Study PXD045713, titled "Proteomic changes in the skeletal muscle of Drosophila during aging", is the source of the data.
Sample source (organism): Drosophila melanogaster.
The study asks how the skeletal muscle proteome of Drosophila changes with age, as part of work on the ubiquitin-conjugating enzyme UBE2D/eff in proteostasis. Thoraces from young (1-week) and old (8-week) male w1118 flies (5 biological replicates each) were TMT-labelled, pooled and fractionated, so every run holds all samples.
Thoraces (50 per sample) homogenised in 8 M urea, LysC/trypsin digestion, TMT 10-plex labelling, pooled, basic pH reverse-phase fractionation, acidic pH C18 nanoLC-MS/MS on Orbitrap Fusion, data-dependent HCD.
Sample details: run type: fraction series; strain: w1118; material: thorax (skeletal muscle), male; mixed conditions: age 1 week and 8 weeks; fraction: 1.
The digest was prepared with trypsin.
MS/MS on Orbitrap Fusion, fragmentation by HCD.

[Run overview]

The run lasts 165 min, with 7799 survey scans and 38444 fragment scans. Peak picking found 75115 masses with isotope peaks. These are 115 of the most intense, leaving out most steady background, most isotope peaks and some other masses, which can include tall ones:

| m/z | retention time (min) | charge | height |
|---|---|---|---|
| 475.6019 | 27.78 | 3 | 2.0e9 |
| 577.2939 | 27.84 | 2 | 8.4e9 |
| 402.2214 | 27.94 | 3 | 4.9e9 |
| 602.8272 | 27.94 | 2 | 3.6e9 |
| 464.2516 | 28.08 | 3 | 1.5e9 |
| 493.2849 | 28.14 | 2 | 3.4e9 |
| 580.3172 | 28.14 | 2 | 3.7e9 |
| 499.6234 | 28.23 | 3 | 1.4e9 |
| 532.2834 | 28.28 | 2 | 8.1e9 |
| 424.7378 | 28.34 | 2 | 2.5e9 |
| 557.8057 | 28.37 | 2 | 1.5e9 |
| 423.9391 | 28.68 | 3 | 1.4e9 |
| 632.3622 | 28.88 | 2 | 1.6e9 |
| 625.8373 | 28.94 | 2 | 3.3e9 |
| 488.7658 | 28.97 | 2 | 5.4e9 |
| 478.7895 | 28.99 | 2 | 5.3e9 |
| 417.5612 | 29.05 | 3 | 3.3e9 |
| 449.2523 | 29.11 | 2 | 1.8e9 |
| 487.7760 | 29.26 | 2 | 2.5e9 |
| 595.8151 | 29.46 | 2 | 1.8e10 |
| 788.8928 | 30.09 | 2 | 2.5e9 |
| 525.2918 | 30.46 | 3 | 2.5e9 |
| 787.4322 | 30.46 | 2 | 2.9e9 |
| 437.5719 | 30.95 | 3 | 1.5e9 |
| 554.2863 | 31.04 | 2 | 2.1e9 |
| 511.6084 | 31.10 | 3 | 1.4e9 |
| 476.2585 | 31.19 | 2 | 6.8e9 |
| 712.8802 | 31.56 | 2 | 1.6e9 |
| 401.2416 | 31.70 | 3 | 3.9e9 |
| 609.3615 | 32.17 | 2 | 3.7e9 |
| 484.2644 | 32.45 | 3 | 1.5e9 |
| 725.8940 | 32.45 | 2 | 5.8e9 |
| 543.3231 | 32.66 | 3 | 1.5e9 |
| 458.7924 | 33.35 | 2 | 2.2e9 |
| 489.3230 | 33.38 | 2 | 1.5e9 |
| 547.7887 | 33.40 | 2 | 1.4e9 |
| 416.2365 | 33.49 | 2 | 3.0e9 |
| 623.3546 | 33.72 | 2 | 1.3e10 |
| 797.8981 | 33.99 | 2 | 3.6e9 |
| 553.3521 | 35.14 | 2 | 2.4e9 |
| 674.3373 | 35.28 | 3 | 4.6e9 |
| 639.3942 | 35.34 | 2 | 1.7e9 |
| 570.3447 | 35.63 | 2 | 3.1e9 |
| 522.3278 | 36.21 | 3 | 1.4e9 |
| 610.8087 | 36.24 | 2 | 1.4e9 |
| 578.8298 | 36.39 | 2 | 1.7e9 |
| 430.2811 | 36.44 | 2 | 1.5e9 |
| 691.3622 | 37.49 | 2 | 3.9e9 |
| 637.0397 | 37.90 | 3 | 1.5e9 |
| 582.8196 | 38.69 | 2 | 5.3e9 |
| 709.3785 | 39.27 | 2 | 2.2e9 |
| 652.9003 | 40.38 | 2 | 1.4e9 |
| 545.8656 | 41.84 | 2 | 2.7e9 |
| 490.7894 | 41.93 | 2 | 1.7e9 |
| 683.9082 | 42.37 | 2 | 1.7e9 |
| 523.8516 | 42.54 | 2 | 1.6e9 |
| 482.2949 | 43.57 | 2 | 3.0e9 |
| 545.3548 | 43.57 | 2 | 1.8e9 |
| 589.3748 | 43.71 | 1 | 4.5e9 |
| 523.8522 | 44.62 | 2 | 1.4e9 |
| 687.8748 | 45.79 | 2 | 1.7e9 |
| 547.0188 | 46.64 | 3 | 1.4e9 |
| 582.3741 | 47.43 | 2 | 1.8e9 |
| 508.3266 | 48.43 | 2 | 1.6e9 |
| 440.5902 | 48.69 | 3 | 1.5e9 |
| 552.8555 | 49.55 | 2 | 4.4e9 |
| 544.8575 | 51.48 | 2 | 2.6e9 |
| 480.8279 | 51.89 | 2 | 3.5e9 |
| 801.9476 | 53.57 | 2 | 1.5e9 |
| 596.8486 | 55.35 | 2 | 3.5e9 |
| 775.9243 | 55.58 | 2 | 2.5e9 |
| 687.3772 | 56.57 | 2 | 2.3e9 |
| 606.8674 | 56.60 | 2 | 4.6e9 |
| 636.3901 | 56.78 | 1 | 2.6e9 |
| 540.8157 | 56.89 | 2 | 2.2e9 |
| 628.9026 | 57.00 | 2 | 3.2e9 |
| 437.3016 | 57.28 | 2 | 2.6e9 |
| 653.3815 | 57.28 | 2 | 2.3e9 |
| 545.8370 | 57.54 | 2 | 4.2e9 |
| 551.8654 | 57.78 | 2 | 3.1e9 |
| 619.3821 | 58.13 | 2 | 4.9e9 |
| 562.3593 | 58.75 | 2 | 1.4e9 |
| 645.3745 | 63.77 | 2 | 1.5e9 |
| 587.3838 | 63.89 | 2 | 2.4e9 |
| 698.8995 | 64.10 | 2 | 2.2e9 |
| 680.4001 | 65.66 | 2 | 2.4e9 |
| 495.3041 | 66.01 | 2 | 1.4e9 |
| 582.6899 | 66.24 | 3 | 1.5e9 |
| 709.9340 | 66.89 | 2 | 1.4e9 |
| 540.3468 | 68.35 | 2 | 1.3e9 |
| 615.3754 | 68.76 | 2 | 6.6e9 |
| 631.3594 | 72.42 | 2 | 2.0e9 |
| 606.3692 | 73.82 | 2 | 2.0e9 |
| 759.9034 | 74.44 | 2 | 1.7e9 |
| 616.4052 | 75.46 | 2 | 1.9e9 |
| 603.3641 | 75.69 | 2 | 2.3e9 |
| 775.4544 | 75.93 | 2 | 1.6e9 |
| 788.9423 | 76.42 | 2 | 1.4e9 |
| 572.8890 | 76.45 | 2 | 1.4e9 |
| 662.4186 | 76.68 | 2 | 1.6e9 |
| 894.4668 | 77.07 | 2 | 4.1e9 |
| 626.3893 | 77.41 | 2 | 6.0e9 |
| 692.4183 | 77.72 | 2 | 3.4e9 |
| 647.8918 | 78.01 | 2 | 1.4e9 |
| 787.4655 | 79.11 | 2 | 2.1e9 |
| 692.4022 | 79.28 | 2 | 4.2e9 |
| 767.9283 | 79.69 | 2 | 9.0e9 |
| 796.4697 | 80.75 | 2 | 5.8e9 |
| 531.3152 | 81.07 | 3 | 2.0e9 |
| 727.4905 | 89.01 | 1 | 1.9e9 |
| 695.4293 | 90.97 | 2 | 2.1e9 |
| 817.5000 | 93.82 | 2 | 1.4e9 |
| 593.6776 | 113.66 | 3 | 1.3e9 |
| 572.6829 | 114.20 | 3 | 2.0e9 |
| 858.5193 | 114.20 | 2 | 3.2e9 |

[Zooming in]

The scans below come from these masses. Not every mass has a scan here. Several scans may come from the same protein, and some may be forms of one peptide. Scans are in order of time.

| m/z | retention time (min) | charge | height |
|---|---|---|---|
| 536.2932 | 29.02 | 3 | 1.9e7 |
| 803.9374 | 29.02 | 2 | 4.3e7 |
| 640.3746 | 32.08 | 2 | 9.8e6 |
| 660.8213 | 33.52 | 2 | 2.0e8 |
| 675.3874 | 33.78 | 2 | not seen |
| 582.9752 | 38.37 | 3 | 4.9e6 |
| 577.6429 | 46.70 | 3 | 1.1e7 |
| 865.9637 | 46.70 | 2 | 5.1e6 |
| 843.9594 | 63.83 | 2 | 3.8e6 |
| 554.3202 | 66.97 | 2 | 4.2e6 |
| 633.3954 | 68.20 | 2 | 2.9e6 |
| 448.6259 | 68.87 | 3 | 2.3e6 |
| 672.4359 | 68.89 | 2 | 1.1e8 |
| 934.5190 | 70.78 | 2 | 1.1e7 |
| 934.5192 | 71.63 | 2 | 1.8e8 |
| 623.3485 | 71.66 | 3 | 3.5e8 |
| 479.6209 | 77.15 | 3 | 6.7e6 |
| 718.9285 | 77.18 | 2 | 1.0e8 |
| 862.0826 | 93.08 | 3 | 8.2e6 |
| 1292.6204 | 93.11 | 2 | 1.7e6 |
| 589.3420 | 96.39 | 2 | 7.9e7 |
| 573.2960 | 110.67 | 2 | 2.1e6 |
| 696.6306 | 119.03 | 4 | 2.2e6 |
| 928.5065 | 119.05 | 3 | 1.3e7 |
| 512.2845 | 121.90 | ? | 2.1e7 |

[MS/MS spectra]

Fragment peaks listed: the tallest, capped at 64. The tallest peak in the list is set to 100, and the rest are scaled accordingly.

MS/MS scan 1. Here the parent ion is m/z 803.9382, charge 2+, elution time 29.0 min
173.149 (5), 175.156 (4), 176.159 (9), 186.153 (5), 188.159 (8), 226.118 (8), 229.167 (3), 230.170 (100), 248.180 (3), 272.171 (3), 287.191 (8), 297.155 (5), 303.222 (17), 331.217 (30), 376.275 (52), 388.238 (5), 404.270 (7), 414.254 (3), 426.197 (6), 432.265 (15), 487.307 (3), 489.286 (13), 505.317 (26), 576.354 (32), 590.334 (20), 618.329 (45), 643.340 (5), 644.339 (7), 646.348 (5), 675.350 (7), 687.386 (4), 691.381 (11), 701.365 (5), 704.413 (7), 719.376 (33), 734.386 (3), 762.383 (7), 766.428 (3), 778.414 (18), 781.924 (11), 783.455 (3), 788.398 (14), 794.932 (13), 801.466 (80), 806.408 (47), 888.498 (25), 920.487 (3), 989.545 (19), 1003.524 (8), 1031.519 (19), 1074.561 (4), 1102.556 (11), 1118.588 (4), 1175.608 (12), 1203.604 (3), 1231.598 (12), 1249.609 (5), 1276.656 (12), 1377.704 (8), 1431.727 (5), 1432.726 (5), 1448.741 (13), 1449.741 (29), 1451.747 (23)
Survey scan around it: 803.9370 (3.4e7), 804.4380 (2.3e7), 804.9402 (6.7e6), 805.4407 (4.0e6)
Candidate peptides:
1. (tmt)-TTGETSPQAEK(tmt) (prob. 99%)
Source protein: FI06040p (CG11844-RB, B5RIY3)
Peaks accounted for: 226.118 internal-PQ, 230.170 whole tag, 297.155 internal-PQA, 303.222 a1, 331.217 b1, 376.275 y1, 404.270 a2, 414.254 b2-18, 426.197 internal-PQAE, 432.265 b2, 487.307 y2-18, 489.286 b3, 505.317 y2, 576.354 y3, 590.334 a4, 618.329 b4, 687.386 y4-17, 691.381 a5, 701.365 b5-18, 704.413 y4, 719.376 b5, 778.414 a6, 783.455 y5-18, 788.398 b6-18, 794.932 p-18^2, 801.466 y5, 806.408 b6, 888.498 y6, 989.545 y7, 1003.524 a8, 1031.519 b8, 1074.561 a9, 1102.556 b9, 1118.588 y8, 1175.608 y9, 1203.604 a10, 1231.598 b10, 1276.656 y10

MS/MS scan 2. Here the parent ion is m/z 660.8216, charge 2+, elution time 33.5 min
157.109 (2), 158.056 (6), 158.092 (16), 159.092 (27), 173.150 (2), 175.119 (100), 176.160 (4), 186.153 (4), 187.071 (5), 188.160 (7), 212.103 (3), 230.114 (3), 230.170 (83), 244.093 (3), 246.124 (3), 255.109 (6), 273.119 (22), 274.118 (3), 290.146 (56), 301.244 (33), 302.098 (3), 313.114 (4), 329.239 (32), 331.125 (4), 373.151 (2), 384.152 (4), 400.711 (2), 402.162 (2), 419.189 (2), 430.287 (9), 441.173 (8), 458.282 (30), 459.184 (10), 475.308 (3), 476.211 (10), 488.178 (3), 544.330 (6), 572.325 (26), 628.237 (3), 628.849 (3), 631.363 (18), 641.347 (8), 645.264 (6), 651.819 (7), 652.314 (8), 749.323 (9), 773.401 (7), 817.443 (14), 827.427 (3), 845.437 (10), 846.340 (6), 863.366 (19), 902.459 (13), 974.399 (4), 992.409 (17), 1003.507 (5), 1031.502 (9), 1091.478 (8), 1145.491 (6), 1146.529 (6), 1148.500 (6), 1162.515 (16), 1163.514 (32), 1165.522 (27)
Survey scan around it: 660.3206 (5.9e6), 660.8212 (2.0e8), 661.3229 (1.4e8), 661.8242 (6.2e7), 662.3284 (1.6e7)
Candidate peptides:
1. (tmt)-VENSWGEDR (prob. 99%)
Source protein: Bleomycin hydrolase (Dmel\CG1440, X2JEJ0)
Peaks accounted for: 157.109 y1-18, 158.092 y1-17, 159.092 immonium W, 175.119 y1, 187.071 internal-GE, 230.170 whole tag, 244.093 internal-EN, 246.124 internal-SW-28, 273.119 y2-17, 274.118 internal-SW, 290.146 y2, 301.244 a1, 302.098 internal-GED, 313.114 internal-ENS-18, 329.239 b1, 331.125 internal-ENS, 373.151 internal-WGE, 402.162 y3-17, 419.189 y3, 430.287 a2, 458.282 b2, 459.184 y4-17, 476.211 y4, 488.178 internal-WGED, 544.330 a3, 572.325 b3, 641.347 b4-18, 645.264 y5-17, 651.819 p-18^2, 652.314 p-17^2, 749.323 y6, 817.443 a5, 827.427 b5-18, 845.437 b5, 846.340 y7-17, 863.366 y7, 902.459 b6, 974.399 y8-18, 992.409 y8, 1003.507 a7, 1031.502 b7, 1146.529 b8

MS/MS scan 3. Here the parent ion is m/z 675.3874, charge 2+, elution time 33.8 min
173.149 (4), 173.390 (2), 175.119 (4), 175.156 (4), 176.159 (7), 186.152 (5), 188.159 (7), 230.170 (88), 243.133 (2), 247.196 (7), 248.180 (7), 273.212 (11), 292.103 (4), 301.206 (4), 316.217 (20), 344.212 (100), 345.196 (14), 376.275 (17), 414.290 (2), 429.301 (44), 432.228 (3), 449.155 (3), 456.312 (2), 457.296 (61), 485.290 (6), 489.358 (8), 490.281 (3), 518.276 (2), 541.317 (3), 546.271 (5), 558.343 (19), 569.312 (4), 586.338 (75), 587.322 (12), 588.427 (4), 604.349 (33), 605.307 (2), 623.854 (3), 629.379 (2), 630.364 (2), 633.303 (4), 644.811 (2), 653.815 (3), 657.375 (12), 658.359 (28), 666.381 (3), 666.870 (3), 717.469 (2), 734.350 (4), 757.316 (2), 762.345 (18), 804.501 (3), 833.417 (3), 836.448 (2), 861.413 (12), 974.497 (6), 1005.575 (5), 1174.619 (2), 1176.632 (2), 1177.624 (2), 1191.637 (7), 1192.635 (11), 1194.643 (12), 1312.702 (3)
Candidate peptides:
1. (tmt)-DSNSEVIK(tmt) (prob. 90%)
Source protein: GM01209p (CG6479, Q95SF0)
Peaks accounted for: 230.170 whole tag, 345.196 b1, 376.275 y1, 432.228 b2, 489.358 y2, 518.276 a3, 546.271 b3, 588.427 y3, 605.307 a4, 633.303 b4, 666.381 p-18^2, 666.870 p-17^2, 717.469 y4, 734.350 a5, 762.345 b5, 804.501 y5, 833.417 a6, 861.413 b6, 974.497 b7, 1005.575 y7

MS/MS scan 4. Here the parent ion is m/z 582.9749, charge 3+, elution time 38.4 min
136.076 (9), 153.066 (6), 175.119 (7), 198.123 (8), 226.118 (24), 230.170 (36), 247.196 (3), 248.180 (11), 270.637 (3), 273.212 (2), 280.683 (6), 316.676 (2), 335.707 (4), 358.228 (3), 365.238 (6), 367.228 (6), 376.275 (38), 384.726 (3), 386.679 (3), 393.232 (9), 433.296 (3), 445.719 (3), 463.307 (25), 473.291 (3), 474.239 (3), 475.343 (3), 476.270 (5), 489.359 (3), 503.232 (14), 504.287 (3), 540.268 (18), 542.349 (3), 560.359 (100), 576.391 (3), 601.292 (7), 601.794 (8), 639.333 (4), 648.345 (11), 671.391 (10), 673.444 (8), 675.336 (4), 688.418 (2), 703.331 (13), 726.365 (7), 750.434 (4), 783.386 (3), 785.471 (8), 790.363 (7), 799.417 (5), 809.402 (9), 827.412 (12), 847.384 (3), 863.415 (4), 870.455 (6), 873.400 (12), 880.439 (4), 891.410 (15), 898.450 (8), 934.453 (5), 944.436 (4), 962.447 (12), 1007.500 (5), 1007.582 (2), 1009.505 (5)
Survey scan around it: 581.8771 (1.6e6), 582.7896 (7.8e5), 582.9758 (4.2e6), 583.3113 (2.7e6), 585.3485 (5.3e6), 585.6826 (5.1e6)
Candidate peptides:
1. (tmt)-YM(ox)YSTAPQPSK(tmt) (prob. 99%)
Source protein: [Pyruvate dehydrogenase (acetyl-transferring)] kinase, mitochondrial (Pdk, P91622)
Peaks accounted for: 136.076 immonium Y, 198.123 internal-PQ-28, 226.118 internal-PQ, 230.170 whole tag, 280.683 y3^2, 335.707 y4-18^2, 365.238 a1, 376.275 y1, 384.726 y5-17^2, 393.232 b1, 463.307 y2, 476.270 b2-64, 540.268 b2, 542.349 y3-18, 560.359 y3, 639.333 b3-64, 671.391 y4-17, 675.336 a3, 688.418 y4, 703.331 b3, 726.365 b4-64, 785.471 y5, 790.363 b4, 827.412 b5-64, 863.415 a5, 873.400 b5-18, 891.410 b5, 898.450 b6-64, 934.453 a6, 944.436 b6-18, 962.447 b6

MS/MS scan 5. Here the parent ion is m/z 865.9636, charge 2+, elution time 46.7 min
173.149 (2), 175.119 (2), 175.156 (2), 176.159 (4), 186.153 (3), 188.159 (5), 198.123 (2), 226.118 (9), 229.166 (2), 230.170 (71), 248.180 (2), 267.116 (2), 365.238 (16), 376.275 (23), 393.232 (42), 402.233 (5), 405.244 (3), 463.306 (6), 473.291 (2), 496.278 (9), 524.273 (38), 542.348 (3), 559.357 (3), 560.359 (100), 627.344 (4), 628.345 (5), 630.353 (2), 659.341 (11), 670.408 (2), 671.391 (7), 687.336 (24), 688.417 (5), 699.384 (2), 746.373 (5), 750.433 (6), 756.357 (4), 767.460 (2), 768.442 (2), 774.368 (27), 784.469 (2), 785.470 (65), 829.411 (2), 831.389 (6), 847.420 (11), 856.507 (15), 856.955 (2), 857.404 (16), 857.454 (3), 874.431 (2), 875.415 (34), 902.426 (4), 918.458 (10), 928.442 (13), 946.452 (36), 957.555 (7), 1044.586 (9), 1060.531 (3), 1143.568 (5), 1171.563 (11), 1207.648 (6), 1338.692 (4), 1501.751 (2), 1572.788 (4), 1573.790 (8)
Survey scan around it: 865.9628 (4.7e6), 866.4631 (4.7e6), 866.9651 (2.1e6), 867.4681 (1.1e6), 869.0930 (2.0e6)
Against scan 4, this peptide measures about 15.99 Da lighter. Recurring here: that scan's b1, y1, y2, y3, y4 and y5. Moved by the same mass: scan 4's b2 to 524.273, b3 to 687.336, b4 to 774.368, b5 to 875.415, b6 to 946.452.
Candidate peptides:
1. (tmt)-YMYSTAPQPSK(tmt) (prob. 99%)
Source protein: [Pyruvate dehydrogenase (acetyl-transferring)] kinase, mitochondrial (Pdk, P91622)
Peaks accounted for: 198.123 internal-PQ-28, 226.118 internal-PQ, 230.170 whole tag, 365.238 a1, 376.275 y1, 393.232 b1, 463.306 y2, 496.278 a2, 524.273 b2, 542.348 y3-18, 560.359 y3, 659.341 a3, 670.408 y4-18, 671.391 y4-17, 687.336 b3, 688.417 y4, 746.373 a4, 756.357 b4-18, 767.460 y5-18, 768.442 y5-17, 774.368 b4, 785.470 y5, 847.420 a5, 856.507 y6, 856.955 p-18^2, 857.404 b5-18, 857.454 p-17^2, 875.415 b5, 918.458 a6, 928.442 b6-18, 946.452 b6, 957.555 y7, 1044.586 y8, 1143.568 a8, 1171.563 b8, 1207.648 y9, 1338.692 y10

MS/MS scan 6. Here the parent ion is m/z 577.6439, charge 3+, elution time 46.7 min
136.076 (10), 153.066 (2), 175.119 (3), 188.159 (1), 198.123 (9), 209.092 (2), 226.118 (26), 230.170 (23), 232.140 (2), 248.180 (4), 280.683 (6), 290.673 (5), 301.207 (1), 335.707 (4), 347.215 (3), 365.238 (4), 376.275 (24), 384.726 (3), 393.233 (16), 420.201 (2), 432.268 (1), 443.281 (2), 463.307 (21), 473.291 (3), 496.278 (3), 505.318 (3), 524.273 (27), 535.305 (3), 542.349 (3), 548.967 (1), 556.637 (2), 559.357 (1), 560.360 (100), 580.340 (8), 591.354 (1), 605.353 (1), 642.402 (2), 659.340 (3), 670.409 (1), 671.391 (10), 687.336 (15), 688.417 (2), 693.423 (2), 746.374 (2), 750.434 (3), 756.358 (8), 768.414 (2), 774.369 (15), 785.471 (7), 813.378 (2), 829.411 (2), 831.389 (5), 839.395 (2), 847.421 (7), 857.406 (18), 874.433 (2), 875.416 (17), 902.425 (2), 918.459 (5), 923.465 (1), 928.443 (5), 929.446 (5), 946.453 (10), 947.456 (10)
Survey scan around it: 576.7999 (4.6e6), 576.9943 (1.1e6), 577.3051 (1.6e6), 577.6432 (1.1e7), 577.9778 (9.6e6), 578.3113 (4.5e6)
Same neutral mass as scan 5, in a different charge state and at about the same time. The peaks in common include scan 5's b4, b5, b6, y1, y2, y3, y4 and y5.
Candidate peptides:
1. (tmt)-YMYSTAPQPSK(tmt) (prob. 99%)
Source protein: [Pyruvate dehydrogenase (acetyl-transferring)] kinase, mitochondrial (Pdk, P91622)
Peaks accounted for: 136.076 immonium Y, 198.123 internal-PQ-28, 226.118 internal-PQ, 230.170 whole tag, 280.683 y3^2, 335.707 y4-18^2, 365.238 a1, 376.275 y1, 384.726 y5-17^2, 393.233 b1, 463.307 y2, 496.278 a2, 524.273 b2, 542.349 y3-18, 560.360 y3, 659.340 a3, 670.409 y4-18, 671.391 y4-17, 687.336 b3, 688.417 y4, 746.374 a4, 756.358 b4-18, 774.369 b4, 785.471 y5, 847.421 a5, 857.406 b5-18, 875.416 b5, 918.459 a6, 928.443 b6-18, 929.446 b6-18 iso1, 946.453 b6, 947.456 b6 iso1

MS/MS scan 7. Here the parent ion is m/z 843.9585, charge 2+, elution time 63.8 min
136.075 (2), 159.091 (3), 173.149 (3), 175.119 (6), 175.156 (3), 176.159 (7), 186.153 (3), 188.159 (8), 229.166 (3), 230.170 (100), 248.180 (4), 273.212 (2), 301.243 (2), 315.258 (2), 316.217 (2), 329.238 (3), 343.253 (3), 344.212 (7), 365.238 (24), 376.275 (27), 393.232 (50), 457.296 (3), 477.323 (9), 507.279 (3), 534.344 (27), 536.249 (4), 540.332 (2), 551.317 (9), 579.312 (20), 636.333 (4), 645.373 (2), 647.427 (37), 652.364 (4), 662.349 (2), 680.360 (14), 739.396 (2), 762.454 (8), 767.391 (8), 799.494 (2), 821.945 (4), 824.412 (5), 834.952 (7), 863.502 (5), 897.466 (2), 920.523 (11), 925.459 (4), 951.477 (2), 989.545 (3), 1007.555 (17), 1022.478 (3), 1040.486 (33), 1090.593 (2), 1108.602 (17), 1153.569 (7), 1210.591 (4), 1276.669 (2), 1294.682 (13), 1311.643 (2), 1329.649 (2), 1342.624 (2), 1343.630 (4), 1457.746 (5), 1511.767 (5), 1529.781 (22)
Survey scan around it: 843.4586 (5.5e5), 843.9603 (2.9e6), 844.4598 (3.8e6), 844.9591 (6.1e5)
Candidate peptides:
1. (tmt)-YWTSGTDLGTK(tmt) (prob. 99%)
Source protein: Seminal fluid protein 24F (Sfp24F, B4ZJ93)
Peaks accounted for: 136.075 immonium Y, 159.091 immonium W, 230.170 whole tag, 365.238 a1, 376.275 y1, 393.232 b1, 477.323 y2, 534.344 y3, 551.317 a2, 579.312 b2, 647.427 y4, 652.364 a3, 662.349 b3-18, 680.360 b3, 739.396 a4, 762.454 y5, 767.391 b4, 824.412 b5, 834.952 p-18^2, 863.502 y6, 897.466 a6, 920.523 y7, 925.459 b6, 989.545 y8-18, 1007.555 y8, 1022.478 b7-18, 1040.486 b7, 1090.593 y9-18, 1108.602 y9, 1153.569 b8, 1210.591 b9, 1276.669 y10-18, 1294.682 y10, 1311.643 b10

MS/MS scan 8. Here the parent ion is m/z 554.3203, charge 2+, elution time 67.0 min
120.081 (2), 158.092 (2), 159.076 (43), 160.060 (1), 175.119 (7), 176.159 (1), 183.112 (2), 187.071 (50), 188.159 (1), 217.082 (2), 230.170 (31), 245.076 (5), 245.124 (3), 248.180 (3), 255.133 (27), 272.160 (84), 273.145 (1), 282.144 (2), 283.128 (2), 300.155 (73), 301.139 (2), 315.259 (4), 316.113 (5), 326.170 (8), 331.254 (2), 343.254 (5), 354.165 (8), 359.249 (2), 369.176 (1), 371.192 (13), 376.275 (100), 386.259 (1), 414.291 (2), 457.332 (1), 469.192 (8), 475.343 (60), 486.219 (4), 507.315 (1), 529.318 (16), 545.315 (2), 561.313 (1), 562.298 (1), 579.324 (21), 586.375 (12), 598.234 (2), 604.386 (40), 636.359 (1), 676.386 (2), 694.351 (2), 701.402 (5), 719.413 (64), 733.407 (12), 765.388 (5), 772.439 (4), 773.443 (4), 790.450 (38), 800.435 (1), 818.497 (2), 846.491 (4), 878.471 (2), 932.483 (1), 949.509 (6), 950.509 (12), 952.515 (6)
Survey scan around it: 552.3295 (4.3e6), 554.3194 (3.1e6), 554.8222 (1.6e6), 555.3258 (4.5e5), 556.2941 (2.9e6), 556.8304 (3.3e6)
Candidate peptides:
1. (tmt)-IADFGLSR (prob. 45%)
2. (tmt)-LADFGLSR (prob. 45%)
Source protein: Tyrosine-protein kinase receptor torso (tor, P18475)
Peaks accounted for (first sequence): 120.081 immonium F, 158.092 y1-17, 175.119 y1, 230.170 whole tag, 245.124 y2-17, 315.259 a1, 343.254 b1, 414.291 b2, 529.318 b3, 545.315 p-18^2, 561.313 y5-18, 562.298 y5-17, 579.324 y5, 676.386 b4, 694.351 y6, 733.407 b5, 765.388 y7, 818.497 a6, 846.491 b6

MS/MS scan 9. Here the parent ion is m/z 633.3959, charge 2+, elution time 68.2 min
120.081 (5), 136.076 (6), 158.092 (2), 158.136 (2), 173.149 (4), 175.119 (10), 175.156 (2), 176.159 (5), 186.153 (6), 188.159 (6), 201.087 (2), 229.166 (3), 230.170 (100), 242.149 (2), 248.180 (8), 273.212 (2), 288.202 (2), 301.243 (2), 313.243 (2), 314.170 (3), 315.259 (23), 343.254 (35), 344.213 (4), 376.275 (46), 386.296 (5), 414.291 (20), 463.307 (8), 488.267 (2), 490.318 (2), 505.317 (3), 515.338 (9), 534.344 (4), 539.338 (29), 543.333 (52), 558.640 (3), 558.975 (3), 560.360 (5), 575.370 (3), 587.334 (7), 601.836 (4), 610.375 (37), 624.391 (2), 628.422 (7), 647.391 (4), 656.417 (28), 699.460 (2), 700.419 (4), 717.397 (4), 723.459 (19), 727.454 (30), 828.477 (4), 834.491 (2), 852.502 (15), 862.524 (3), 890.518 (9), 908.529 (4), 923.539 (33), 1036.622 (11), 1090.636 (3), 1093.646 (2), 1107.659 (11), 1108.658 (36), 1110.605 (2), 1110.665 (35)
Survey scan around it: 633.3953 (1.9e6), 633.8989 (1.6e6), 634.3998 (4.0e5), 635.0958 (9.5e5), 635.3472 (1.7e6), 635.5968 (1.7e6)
Candidate peptides:
1. (tmt)-LAEIAYK(tmt) (prob. 99%)
Source protein: L antigen family member 3 (Tcs6, E1JIY8)
Peaks accounted for: 136.076 immonium Y, 201.087 internal-AE, 230.170 whole tag, 314.170 internal-AEI, 315.259 a1, 343.254 b1, 376.275 y1, 386.296 a2, 414.291 b2, 515.338 a3, 539.338 y2, 543.333 b3, 610.375 y3, 624.391 p-18^2, 628.422 a4, 656.417 b4, 699.460 a5, 723.459 y4, 727.454 b5, 834.491 y5-18, 852.502 y5, 862.524 a6, 890.518 b6, 923.539 y6

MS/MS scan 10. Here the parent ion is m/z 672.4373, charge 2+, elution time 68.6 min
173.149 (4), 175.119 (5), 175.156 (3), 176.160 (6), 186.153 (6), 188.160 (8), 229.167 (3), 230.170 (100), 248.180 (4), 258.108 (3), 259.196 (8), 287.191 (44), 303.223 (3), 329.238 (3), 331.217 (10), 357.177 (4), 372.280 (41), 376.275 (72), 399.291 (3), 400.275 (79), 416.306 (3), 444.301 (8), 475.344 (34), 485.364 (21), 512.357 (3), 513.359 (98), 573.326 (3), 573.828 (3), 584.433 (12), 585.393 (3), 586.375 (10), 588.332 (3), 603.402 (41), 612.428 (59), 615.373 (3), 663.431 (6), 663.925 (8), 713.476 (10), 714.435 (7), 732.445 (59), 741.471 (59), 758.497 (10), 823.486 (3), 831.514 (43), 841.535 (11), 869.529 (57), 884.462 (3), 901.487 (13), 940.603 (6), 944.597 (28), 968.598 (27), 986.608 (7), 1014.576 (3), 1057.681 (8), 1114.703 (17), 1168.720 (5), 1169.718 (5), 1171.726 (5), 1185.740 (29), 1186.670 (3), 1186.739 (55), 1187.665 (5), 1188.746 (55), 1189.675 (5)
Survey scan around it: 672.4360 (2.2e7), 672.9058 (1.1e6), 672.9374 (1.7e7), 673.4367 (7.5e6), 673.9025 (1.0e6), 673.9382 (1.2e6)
Candidate peptides:
1. (tmt)-GLLVEQVK(tmt) (prob. 99%)
Source protein: RE26342p (CG5958, Q8SYZ8)
Peaks accounted for: 230.170 whole tag, 258.108 internal-EQ, 259.196 a1, 287.191 b1, 357.177 internal-VEQ, 372.280 a2, 376.275 y1, 400.275 b2, 475.344 y2, 485.364 a3, 513.359 b3, 584.433 a4, 585.393 y3-18, 586.375 y3-17, 603.402 y3, 612.428 b4, 663.431 p-18^2, 663.925 p-17^2, 713.476 a5, 714.435 y4-18, 732.445 y4, 741.471 b5, 831.514 y5, 841.535 a6, 869.529 b6, 940.603 a7, 944.597 y6, 968.598 b7, 1057.681 y7

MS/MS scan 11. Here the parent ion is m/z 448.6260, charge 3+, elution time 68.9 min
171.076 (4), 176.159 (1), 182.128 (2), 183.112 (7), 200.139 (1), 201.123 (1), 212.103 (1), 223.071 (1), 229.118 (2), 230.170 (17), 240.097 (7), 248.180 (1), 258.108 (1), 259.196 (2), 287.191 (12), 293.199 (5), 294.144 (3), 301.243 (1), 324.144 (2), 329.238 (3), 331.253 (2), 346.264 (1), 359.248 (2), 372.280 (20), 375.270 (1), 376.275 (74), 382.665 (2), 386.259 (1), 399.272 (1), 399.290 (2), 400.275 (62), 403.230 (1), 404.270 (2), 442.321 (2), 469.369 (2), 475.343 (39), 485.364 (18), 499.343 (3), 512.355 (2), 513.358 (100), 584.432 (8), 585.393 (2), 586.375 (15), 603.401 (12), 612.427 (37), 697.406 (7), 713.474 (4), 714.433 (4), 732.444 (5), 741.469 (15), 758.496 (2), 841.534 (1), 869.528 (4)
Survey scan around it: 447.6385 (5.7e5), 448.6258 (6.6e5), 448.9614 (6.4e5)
The same neutral mass as scan 10, at another charge and at about the same time. The peaks in common include that scan's b3, b4, b5, b6, y1, y2, y3 and y4.
Candidate peptides:
1. (tmt)-GLLVEQVK(tmt) (prob. 99%)
Source protein: RE26342p (CG5958, Q8SYZ8)
Peaks accounted for: 201.123 internal-VE-28, 229.118 internal-VE, 230.170 whole tag, 240.097 internal-EQ-18, 258.108 internal-EQ, 259.196 a1, 287.191 b1, 359.248 y1-17, 372.280 a2, 376.275 y1, 400.275 b2, 475.343 y2, 485.364 a3, 513.358 b3, 584.432 a4, 585.393 y3-18, 586.375 y3-17, 603.401 y3, 612.427 b4, 713.474 a5, 714.433 y4-18, 732.444 y4, 741.469 b5, 841.534 a6, 869.528 b6

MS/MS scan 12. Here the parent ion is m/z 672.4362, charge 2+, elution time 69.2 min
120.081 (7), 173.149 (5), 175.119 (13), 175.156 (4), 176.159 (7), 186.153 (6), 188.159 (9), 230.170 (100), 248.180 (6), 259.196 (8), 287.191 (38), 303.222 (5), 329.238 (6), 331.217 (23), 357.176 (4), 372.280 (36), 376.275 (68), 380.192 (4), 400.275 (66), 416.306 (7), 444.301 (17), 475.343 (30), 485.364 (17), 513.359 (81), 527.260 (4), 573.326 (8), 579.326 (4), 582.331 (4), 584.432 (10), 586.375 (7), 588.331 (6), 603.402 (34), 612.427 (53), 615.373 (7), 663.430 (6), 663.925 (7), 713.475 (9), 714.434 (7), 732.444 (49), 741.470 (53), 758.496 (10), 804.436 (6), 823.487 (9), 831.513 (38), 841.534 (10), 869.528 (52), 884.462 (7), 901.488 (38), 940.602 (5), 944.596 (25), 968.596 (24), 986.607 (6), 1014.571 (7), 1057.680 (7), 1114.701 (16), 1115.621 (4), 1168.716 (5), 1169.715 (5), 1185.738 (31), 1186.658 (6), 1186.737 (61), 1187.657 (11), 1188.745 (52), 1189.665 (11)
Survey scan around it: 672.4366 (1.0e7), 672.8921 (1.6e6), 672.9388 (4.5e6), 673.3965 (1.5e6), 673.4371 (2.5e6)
The same neutral mass as scan 11, at another charge and at about the same time. Shared peaks include that scan's b3, b4, b5, b6, y1, y2, y3 and y4.
Candidate peptides:
1. (tmt)-GLLVEQVK(tmt) (prob. 99%)
Source protein: RE26342p (CG5958, Q8SYZ8)
Peaks accounted for: 230.170 whole tag, 259.196 a1, 287.191 b1, 357.176 internal-VEQ, 372.280 a2, 376.275 y1, 400.275 b2, 475.343 y2, 485.364 a3, 513.359 b3, 584.432 a4, 586.375 y3-17, 603.402 y3, 612.427 b4, 663.430 p-18^2, 663.925 p-17^2, 713.475 a5, 714.434 y4-18, 732.444 y4, 741.470 b5, 831.513 y5, 841.534 a6, 869.528 b6, 940.602 a7, 944.596 y6, 968.596 b7, 1057.680 y7

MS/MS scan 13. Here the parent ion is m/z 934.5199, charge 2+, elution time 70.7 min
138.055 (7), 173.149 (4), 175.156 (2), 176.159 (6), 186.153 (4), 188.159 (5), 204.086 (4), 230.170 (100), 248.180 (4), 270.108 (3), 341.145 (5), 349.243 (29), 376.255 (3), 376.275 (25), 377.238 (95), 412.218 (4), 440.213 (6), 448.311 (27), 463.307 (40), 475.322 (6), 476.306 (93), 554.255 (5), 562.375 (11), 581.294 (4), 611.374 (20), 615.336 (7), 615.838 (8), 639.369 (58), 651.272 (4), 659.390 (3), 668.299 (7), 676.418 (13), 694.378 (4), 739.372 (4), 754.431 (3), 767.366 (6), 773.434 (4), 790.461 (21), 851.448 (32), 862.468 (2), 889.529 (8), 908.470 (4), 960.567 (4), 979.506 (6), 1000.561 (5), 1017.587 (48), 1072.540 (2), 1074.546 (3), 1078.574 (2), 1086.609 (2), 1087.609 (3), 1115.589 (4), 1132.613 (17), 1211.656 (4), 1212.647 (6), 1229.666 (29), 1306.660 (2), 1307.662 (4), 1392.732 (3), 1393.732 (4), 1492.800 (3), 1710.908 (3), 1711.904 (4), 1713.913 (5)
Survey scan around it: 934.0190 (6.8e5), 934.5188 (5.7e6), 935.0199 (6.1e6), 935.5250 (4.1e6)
Candidate peptides:
1. (tmt)-FVYPDGAVNNVSK(tmt) (prob. 99%)
Source protein: GEO02102p1 (CG13335, Q8IH23)
Peaks accounted for: 230.170 whole tag, 270.108 internal-PDG, 341.145 internal-PDGA, 349.243 a1, 376.275 y1, 377.238 b1, 440.213 internal-PDGAV, 448.311 a2, 463.307 y2, 476.306 b2, 554.255 internal-PDGAVN, 562.375 y3, 611.374 a3, 615.336 y10^2, 615.838 y10^2 iso1, 639.369 b3, 659.390 y4-17, 676.418 y4, 773.434 y5-17, 790.461 y5, 851.448 b5, 889.529 y6, 908.470 b6, 960.567 y7, 979.506 b7, 1000.561 y8-17, 1017.587 y8, 1078.574 b8, 1115.589 y9-17, 1132.613 y9, 1211.656 y10-18, 1212.647 y10-17, 1229.666 y10, 1306.660 b10, 1307.662 b10 iso1, 1392.732 y11, 1393.732 y11 iso1

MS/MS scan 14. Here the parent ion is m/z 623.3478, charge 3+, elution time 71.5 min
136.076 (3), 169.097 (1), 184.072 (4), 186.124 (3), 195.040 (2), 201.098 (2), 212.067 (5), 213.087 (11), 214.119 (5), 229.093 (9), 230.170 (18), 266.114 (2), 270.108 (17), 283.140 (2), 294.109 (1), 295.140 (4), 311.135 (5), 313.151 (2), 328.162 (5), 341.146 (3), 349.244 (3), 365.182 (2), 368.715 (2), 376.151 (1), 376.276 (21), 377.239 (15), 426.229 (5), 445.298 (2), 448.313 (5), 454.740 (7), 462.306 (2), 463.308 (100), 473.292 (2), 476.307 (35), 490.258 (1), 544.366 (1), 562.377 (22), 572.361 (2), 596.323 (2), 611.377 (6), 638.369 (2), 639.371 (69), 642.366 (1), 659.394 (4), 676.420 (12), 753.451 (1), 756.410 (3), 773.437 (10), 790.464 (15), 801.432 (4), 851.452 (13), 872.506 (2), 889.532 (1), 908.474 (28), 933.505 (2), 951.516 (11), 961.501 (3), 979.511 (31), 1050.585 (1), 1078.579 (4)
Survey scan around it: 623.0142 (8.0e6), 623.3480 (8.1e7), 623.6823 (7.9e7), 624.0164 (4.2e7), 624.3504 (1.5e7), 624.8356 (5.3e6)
The same neutral mass as scan 13, in a different charge state. The peaks in common include scan 13's b7, b8, y1, y2, y3, y4, y5 and y6.
Candidate peptides:
1. (tmt)-FVYPDGAVNNVSK(tmt) (prob. 99%)
Source protein: GEO02102p1 (CG13335, Q8IH23)
Peaks accounted for: 136.076 immonium Y, 186.124 internal-VN-28, 201.098 internal-NN-28, 213.087 internal-PD, 214.119 internal-VN, 229.093 internal-NN, 230.170 whole tag, 270.108 internal-PDG, 328.162 internal-VNN, 341.146 internal-PDGA, 349.244 a1, 376.151 internal-YPD, 376.276 y1, 377.239 b1, 445.298 y2-18, 448.313 a2, 463.308 y2, 476.307 b2, 544.366 y3-18, 562.377 y3, 611.377 a3, 639.371 b3, 659.394 y4-17, 676.420 y4, 773.437 y5-17, 790.464 y5, 851.452 b5, 872.506 y6-17, 889.532 y6, 908.474 b6, 951.516 a7, 961.501 b7-18, 979.511 b7, 1050.585 a8, 1078.579 b8

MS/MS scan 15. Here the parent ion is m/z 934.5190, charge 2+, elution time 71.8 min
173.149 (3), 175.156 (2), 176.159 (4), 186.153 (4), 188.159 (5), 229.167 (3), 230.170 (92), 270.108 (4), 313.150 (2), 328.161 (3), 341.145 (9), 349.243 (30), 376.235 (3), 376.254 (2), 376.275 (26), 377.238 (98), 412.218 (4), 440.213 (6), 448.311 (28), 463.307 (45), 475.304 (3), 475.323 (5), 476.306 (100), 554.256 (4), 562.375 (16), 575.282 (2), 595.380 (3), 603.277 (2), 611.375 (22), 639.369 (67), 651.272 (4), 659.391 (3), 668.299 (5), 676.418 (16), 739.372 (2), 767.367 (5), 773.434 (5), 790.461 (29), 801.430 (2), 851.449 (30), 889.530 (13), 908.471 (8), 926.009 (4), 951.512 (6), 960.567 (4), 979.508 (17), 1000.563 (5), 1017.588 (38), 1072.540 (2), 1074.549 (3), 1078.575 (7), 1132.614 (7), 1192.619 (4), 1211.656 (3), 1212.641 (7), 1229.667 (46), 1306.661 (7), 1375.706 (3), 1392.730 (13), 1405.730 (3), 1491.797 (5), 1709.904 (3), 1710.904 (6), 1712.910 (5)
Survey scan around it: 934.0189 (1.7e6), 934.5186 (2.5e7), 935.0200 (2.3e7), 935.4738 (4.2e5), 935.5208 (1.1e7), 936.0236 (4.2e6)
Same precursor as scan 13. Recurring here: that scan's y4, y5, y6, y7, y8, y9, y10 and y11.
Candidate peptides:
1. (tmt)-FVYPDGAVNNVSK(tmt) (prob. 99%)
Source protein: GEO02102p1 (CG13335, Q8IH23)
Peaks accounted for: 230.170 whole tag, 270.108 internal-PDG, 328.161 internal-VNN, 341.145 internal-PDGA, 349.243 a1, 376.275 y1, 377.238 b1, 440.213 internal-PDGAV, 448.311 a2, 463.307 y2, 476.306 b2, 554.256 internal-PDGAVN, 562.375 y3, 611.375 a3, 639.369 b3, 659.391 y4-17, 676.418 y4, 773.434 y5-17, 790.461 y5, 851.449 b5, 889.530 y6, 908.471 b6, 926.009 p-17^2, 951.512 a7, 960.567 y7, 979.508 b7, 1000.563 y8-17, 1017.588 y8, 1078.575 b8, 1132.614 y9, 1192.619 b9, 1211.656 y10-18, 1212.641 y10-17, 1229.667 y10, 1306.661 b10, 1375.706 y11-17, 1392.730 y11, 1405.730 b11, 1491.797 y12

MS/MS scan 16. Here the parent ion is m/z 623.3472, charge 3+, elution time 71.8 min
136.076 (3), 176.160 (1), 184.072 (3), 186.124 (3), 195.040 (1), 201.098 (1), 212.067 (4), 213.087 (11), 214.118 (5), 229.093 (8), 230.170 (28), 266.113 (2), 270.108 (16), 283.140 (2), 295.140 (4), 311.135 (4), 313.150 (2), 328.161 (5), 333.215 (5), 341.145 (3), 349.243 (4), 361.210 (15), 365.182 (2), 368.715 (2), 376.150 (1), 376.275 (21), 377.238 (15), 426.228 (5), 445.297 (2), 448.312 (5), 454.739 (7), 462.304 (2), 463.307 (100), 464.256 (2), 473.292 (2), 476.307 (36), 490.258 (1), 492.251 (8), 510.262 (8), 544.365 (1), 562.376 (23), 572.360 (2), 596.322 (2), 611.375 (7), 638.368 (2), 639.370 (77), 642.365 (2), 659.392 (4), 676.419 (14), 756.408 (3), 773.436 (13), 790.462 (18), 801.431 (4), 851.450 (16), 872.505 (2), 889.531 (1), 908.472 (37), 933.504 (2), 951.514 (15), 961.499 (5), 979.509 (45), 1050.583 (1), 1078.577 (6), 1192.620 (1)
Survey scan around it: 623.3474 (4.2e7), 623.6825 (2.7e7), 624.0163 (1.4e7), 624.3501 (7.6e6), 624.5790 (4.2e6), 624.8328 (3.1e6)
The same precursor as scan 14 and at about the same time. Recurring here: that scan's b7, b8, y1, y2, y3, y4, y5 and y6.
Candidate peptides:
1. (tmt)-FVYPDGAVNNVSK(tmt) (prob. 99%)
Source protein: GEO02102p1 (CG13335, Q8IH23)
Peaks accounted for: 136.076 immonium Y, 186.124 internal-VN-28, 201.098 internal-NN-28, 213.087 internal-PD, 214.118 internal-VN, 229.093 internal-NN, 230.170 whole tag, 270.108 internal-PDG, 328.161 internal-VNN, 341.145 internal-PDGA, 349.243 a1, 376.150 internal-YPD, 376.275 y1, 377.238 b1, 445.297 y2-18, 448.312 a2, 463.307 y2, 476.307 b2, 544.365 y3-18, 562.376 y3, 611.375 a3, 639.370 b3, 659.392 y4-17, 676.419 y4, 773.436 y5-17, 790.462 y5, 851.450 b5, 872.505 y6-17, 889.531 y6, 908.472 b6, 951.514 a7, 961.499 b7-18, 979.509 b7, 1050.583 a8, 1078.577 b8, 1192.620 b9

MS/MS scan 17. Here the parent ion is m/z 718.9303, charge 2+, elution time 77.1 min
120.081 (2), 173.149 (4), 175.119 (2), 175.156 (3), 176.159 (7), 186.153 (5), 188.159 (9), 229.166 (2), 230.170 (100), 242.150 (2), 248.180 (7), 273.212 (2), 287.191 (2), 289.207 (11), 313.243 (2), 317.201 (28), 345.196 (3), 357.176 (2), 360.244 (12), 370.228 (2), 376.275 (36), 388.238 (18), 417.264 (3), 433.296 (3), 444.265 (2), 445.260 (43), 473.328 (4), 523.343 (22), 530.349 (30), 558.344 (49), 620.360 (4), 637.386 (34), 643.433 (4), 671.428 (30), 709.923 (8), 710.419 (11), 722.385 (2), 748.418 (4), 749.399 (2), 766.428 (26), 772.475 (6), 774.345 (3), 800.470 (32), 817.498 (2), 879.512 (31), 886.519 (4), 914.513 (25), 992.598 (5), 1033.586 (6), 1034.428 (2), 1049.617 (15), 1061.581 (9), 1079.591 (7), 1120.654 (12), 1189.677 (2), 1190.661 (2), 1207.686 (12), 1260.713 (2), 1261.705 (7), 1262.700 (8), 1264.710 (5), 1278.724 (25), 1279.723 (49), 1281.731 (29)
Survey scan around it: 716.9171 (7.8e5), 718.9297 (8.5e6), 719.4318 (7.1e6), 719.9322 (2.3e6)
Candidate peptides:
1. (tmt)-SAGILENFK(tmt) (prob. 99%)
Source protein: Extracellular superoxide dismutase [Cu-Zn] (CCS-RA, C6TP82)
Peaks accounted for: 120.081 immonium F, 230.170 whole tag, 242.150 internal-AGI, 289.207 a1, 317.201 b1, 357.176 internal-LEN, 360.244 a2, 370.228 b2-18, 376.275 y1, 388.238 b2, 417.264 a3, 445.260 b3, 523.343 y2, 530.349 a4, 558.344 b4, 620.360 y3-17, 637.386 y3, 643.433 a5, 671.428 b5, 709.923 p-18^2, 710.419 p-17^2, 748.418 y4-18, 749.399 y4-17, 766.428 y4, 772.475 a6, 800.470 b6, 879.512 y5, 886.519 a7, 914.513 b7, 992.598 y6, 1033.586 a8, 1049.617 y7, 1061.581 b8, 1120.654 y8

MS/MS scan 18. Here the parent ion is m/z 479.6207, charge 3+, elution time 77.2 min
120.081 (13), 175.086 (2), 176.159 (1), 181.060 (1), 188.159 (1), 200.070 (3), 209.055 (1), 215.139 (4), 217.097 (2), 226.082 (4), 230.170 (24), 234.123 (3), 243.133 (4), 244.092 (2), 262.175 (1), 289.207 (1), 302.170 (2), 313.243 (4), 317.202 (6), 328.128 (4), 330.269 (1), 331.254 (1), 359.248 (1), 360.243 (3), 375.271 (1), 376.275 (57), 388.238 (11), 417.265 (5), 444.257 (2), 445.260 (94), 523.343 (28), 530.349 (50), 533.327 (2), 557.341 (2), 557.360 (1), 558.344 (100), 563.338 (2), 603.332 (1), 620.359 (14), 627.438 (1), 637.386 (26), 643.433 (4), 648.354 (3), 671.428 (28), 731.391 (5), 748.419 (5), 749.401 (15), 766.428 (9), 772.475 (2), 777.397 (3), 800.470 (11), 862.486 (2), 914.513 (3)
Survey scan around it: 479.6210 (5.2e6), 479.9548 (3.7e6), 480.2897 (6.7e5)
The same neutral mass as scan 17, at another charge and at about the same time. The peaks in common include scan 17's b4, b5, b6, b7, y1, y2, y3 and y4.
Candidate peptides:
1. (tmt)-SAGILENFK(tmt) (prob. 99%)
Source protein: Extracellular superoxide dismutase [Cu-Zn] (CCS-RA, C6TP82)
Peaks accounted for: 120.081 immonium F, 215.139 internal-LE-28, 226.082 internal-EN-18, 230.170 whole tag, 243.133 internal-LE, 244.092 internal-EN, 262.175 y2^2, 289.207 a1, 317.202 b1, 359.248 y1-17, 360.243 a2, 376.275 y1, 388.238 b2, 417.265 a3, 445.260 b3, 523.343 y2, 530.349 a4, 558.344 b4, 620.359 y3-17, 637.386 y3, 643.433 a5, 671.428 b5, 748.419 y4-18, 749.401 y4-17, 766.428 y4, 772.475 a6, 800.470 b6, 862.486 y5-17, 914.513 b7

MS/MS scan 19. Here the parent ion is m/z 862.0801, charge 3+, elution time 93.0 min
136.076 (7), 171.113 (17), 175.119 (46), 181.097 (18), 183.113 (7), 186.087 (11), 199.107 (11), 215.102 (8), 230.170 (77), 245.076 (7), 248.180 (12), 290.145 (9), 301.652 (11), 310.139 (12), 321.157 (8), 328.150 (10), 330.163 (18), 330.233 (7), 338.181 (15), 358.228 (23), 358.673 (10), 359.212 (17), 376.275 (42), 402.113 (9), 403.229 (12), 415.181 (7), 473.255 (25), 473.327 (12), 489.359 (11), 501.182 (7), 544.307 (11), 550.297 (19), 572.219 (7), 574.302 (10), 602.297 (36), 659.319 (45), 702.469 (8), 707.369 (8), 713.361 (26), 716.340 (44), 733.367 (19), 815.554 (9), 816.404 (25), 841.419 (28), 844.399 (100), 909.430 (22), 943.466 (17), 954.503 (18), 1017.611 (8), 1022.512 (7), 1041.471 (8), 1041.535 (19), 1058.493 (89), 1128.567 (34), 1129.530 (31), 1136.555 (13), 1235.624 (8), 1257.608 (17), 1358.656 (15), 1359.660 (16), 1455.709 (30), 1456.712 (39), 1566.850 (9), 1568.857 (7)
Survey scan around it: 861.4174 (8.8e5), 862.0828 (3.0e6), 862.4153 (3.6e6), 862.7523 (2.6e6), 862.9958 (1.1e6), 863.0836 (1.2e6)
Candidate peptides:
1. (tmt)-ENEGGQVDAPTESSIQYFLDR (prob. 99%)
Source protein: [Pyruvate dehydrogenase (acetyl-transferring)] kinase, mitochondrial (Pdk, P91622)
Peaks accounted for: 136.076 immonium Y, 171.113 internal-PT-28, 175.119 y1, 181.097 internal-PT-18, 186.087 internal-GQ, 199.107 internal-PT, 215.102 internal-VD, 230.170 whole tag, 290.145 y2, 310.139 internal-PTE-18, 328.150 internal-PTE, 359.212 b1, 403.229 y3, 415.181 internal-PTES, 473.255 b2, 550.297 y4, 574.302 a3, 602.297 b3, 659.319 b4, 713.361 y5, 716.340 b5, 816.404 a6, 841.419 y6, 844.399 b6, 943.466 b7, 954.503 y7, 1041.471 b8-17, 1041.535 y8, 1058.493 b8, 1128.567 y9, 1129.530 b9, 1257.608 y10, 1358.656 y11, 1359.660 y11 iso1, 1455.709 y12, 1456.712 y12 iso1

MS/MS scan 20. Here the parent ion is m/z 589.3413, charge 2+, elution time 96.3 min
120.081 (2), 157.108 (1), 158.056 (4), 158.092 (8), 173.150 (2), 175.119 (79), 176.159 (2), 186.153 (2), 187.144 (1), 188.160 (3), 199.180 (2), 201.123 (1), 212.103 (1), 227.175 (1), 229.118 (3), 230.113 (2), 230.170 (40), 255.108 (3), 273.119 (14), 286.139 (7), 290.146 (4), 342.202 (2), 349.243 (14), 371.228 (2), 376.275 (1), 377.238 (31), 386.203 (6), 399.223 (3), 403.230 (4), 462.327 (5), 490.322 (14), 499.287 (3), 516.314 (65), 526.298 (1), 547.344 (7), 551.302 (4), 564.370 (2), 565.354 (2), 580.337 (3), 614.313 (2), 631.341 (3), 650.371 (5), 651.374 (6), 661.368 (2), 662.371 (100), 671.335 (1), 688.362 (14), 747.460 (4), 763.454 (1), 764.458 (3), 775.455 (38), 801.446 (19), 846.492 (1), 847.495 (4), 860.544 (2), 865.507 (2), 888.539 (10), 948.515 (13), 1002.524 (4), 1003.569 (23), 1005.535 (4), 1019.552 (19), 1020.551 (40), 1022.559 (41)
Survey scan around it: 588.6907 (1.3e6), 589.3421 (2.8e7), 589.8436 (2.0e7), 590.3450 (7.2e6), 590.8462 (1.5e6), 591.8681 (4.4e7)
Candidate peptides:
1. (tmt)-FIGDLLDR (prob. 99%)
Source protein: GEO07393p1 (Dmel\CG17124, Q9VKQ5)
Peaks accounted for: 120.081 immonium F, 157.108 y1-18, 158.092 y1-17, 175.119 y1, 199.180 internal-LL-28, 201.123 internal-DL-28, 227.175 internal-LL, 229.118 internal-DL, 230.170 whole tag, 273.119 y2-17, 286.139 internal-IGD, 290.146 y2, 342.202 internal-DLL, 349.243 a1, 377.238 b1, 386.203 y3-17, 399.223 internal-IGDL, 403.230 y3, 462.327 a2, 490.322 b2, 499.287 y4-17, 516.314 y4, 547.344 b3, 580.337 p-18^2, 614.313 y5-17, 631.341 y5, 662.371 b4, 671.335 y6-17, 688.362 y6, 747.460 a5, 775.455 b5, 801.446 y7, 860.544 a6, 888.539 b6, 1003.569 b7

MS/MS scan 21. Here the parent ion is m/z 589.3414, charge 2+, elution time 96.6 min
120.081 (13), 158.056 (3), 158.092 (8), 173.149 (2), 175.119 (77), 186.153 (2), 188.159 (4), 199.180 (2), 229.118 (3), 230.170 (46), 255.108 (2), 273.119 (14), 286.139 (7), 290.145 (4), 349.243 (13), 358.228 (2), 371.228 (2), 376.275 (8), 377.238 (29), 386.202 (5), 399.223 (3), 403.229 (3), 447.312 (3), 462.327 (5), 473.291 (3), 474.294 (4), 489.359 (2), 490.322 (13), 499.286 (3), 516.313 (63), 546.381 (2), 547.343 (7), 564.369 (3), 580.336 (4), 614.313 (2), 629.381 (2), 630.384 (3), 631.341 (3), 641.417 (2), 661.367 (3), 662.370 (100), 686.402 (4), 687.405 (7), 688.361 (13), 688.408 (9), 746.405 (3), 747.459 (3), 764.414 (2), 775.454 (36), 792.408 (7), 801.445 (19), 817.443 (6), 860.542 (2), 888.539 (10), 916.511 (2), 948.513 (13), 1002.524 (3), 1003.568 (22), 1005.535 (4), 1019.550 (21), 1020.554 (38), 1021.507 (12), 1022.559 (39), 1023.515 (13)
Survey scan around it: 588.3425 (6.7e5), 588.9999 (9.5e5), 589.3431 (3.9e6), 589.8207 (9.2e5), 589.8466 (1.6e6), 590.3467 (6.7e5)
Same precursor as scan 20 and at about the same time. The peaks in common include scan 20's b7, y1, y2, y3, y4, y5, y6 and y7.
Candidate peptides:
1. (tmt)-FIGDLLDR (prob. 99%)
Source protein: GEO07393p1 (Dmel\CG17124, Q9VKQ5)
Peaks accounted for: 120.081 immonium F, 158.092 y1-17, 175.119 y1, 229.118 internal-DL, 230.170 whole tag, 273.119 y2-17, 286.139 internal-IGD, 290.145 y2, 349.243 a1, 377.238 b1, 386.202 y3-17, 399.223 internal-IGDL, 403.229 y3, 462.327 a2, 490.322 b2, 499.286 y4-17, 516.313 y4, 547.343 b3, 580.336 p-18^2, 614.313 y5-17, 631.341 y5, 662.370 b4, 688.361 y6, 747.459 a5, 775.454 b5, 801.445 y7, 860.542 a6, 888.539 b6, 1003.568 b7

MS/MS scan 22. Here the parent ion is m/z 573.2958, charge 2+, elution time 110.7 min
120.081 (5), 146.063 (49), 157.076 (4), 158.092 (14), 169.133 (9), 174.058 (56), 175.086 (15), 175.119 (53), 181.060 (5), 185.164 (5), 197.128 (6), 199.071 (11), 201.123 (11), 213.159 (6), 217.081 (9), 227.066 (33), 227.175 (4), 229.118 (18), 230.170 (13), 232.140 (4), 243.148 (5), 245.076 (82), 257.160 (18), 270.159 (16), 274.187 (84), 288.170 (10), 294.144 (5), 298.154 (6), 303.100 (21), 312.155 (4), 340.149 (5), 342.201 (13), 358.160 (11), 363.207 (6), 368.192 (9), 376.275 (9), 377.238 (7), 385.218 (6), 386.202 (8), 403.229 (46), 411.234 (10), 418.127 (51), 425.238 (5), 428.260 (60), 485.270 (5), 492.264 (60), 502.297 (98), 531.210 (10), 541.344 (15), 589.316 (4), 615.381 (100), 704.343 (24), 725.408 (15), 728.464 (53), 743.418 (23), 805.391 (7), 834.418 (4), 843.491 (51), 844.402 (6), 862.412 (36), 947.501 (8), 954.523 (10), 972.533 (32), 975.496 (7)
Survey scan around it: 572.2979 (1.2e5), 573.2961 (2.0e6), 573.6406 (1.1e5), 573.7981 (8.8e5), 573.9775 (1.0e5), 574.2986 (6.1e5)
Candidate peptides:
1. (ac)-MEDLLVEVR (prob. 99%)
Source protein: Fragile X messenger ribonucleoprotein 1 homolog (Fmr1, Q9NFU0)
Peaks accounted for: 146.063 a1, 158.092 y1-17, 174.058 b1, 175.119 y1, 185.164 internal-LV-28, 201.123 internal-DL-28, 213.159 internal-LV, 217.081 internal-ED-28, 227.066 internal-ED-18, 227.175 internal-LL, 229.118 internal-DL, 245.076 internal-ED, 257.160 y2-17, 274.187 y2, 303.100 b2, 340.149 internal-EDL-18, 342.201 internal-DLL, 358.160 internal-EDL, 385.218 y3-18, 386.202 y3-17, 403.229 y3, 418.127 b3, 485.270 y4-17, 502.297 y4, 531.210 b4, 615.381 y5, 728.464 y6, 843.491 y7, 954.523 y8-18, 972.533 y8

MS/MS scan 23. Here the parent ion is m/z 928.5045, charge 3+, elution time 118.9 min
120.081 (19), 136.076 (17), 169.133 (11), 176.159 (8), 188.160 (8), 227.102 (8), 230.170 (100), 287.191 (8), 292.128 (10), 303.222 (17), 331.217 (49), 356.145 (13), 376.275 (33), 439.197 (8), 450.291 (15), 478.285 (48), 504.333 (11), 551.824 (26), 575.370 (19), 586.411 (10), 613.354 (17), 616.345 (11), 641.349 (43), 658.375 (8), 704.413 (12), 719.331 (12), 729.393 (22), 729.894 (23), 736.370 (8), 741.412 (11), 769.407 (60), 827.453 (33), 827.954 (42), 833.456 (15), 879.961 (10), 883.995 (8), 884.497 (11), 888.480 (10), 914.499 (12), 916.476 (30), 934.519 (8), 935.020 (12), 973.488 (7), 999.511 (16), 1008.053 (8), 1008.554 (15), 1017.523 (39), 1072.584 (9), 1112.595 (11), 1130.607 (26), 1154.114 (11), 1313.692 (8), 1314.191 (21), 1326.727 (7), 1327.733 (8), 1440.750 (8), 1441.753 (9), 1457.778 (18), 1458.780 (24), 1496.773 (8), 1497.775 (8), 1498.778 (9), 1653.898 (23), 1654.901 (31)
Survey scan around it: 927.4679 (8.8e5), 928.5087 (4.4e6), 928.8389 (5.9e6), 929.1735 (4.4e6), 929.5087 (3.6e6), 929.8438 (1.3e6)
Candidate peptides:
1. (tmt)-TFYQFTLPVPEELREEAQK(tmt) (prob. 99%)
Source protein: Fragile X messenger ribonucleoprotein 1 homolog (Fmr1, Q9NFU0)
Peaks accounted for: 120.081 immonium F, 136.076 immonium Y, 227.102 internal-PE, 230.170 whole tag, 292.128 internal-YQ, 303.222 a1, 331.217 b1, 356.145 internal-PEE, 376.275 y1, 439.197 internal-FYQ, 450.291 a2, 478.285 b2, 504.333 y2, 551.824 y7^2, 575.370 y3, 613.354 a3, 616.345 y8^2, 641.349 b3, 704.413 y4, 729.393 y10^2, 729.894 y10^2 iso1, 741.412 a4, 769.407 b4, 827.453 y12^2, 827.954 y12^2 iso1, 833.456 y5, 883.995 y13^2, 884.497 y13^2 iso1, 888.480 a5, 916.476 b5, 934.519 y14^2, 935.020 y14^2 iso1, 999.511 b6-18, 1008.053 y15^2, 1008.554 y15^2 iso1, 1017.523 b6, 1112.595 b7-18, 1130.607 b7, 1326.727 b9, 1327.733 b9 iso1, 1440.750 y10-17, 1441.753 y10-17 iso1, 1457.778 y10, 1458.780 y10 iso1, 1653.898 y12, 1654.901 y12 iso1

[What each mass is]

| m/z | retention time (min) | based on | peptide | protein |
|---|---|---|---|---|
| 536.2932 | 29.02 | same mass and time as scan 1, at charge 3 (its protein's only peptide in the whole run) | (tmt)-TTGETSPQAEK(tmt) | FI06040p (B5RIY3) (rests on one peptide) |
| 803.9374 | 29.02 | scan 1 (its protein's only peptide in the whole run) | (tmt)-TTGETSPQAEK(tmt) | FI06040p (B5RIY3) (rests on one peptide) |
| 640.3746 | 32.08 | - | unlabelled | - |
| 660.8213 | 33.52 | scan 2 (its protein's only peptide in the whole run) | (tmt)-VENSWGEDR | Bleomycin hydrolase (X2JEJ0) (rests on one peptide) |
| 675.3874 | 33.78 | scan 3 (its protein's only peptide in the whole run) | (tmt)-DSNSEVIK(tmt) | GM01209p (Q95SF0) (rests on one peptide) |
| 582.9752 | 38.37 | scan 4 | (tmt)-YM(ox)YSTAPQPSK(tmt) | Pdk |
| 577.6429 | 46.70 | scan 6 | (tmt)-YMYSTAPQPSK(tmt) | Pdk |
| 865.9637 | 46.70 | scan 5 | (tmt)-YMYSTAPQPSK(tmt) | Pdk |
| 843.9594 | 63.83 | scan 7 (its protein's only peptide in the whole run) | (tmt)-YWTSGTDLGTK(tmt) | Sfp24F (rests on one peptide) |
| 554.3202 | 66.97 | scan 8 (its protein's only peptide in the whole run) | (tmt)-IADFGLSR (I or L uncertain) | tor (rests on one peptide) |
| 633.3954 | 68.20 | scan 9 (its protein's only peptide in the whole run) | (tmt)-LAEIAYK(tmt) | Tcs6 (rests on one peptide) |
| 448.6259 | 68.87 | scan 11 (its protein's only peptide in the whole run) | (tmt)-GLLVEQVK(tmt) | RE26342p (Q8SYZ8) (rests on one peptide) |
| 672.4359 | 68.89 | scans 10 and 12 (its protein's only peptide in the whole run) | (tmt)-GLLVEQVK(tmt) | RE26342p (Q8SYZ8) (rests on one peptide) |
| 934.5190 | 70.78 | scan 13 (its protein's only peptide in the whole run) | (tmt)-FVYPDGAVNNVSK(tmt) | GEO02102p1 (Q8IH23) (rests on one peptide) |
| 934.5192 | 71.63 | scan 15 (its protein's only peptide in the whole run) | (tmt)-FVYPDGAVNNVSK(tmt) | GEO02102p1 (Q8IH23) (rests on one peptide) |
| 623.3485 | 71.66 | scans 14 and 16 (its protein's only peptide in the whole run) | (tmt)-FVYPDGAVNNVSK(tmt) | GEO02102p1 (Q8IH23) (rests on one peptide) |
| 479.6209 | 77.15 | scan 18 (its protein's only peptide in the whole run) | (tmt)-SAGILENFK(tmt) | CCS-RA (rests on one peptide) |
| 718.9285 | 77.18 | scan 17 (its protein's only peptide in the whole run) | (tmt)-SAGILENFK(tmt) | CCS-RA (rests on one peptide) |
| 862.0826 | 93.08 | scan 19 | (tmt)-ENEGGQVDAPTESSIQYFLDR | Pdk |
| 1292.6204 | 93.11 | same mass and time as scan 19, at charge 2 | (tmt)-ENEGGQVDAPTESSIQYFLDR | Pdk |
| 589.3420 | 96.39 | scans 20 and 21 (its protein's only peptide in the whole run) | (tmt)-FIGDLLDR | GEO07393p1 (Q9VKQ5) (rests on one peptide) |
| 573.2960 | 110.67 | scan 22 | (ac)-MEDLLVEVR | Fmr1 |
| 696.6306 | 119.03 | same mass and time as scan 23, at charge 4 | (tmt)-TFYQFTLPVPEELREEAQK(tmt) | Fmr1 |
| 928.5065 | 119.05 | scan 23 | (tmt)-TFYQFTLPVPEELREEAQK(tmt) | Fmr1 |
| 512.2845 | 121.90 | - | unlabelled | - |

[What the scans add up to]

- Scans 4, 5, 6 and 19: 2 peptides of [Pyruvate dehydrogenase (acetyl-transferring)] kinase, mitochondrial (Pdk, P91622). These scans cover residues 139-159 and 310-320 of its 413 residues.
- Scans 22 and 23: 2 peptides of Fragile X messenger ribonucleoprotein 1 homolog (Fmr1, Q9NFU0). These scans cover residues 1-9 and 127-145 of its 684 residues.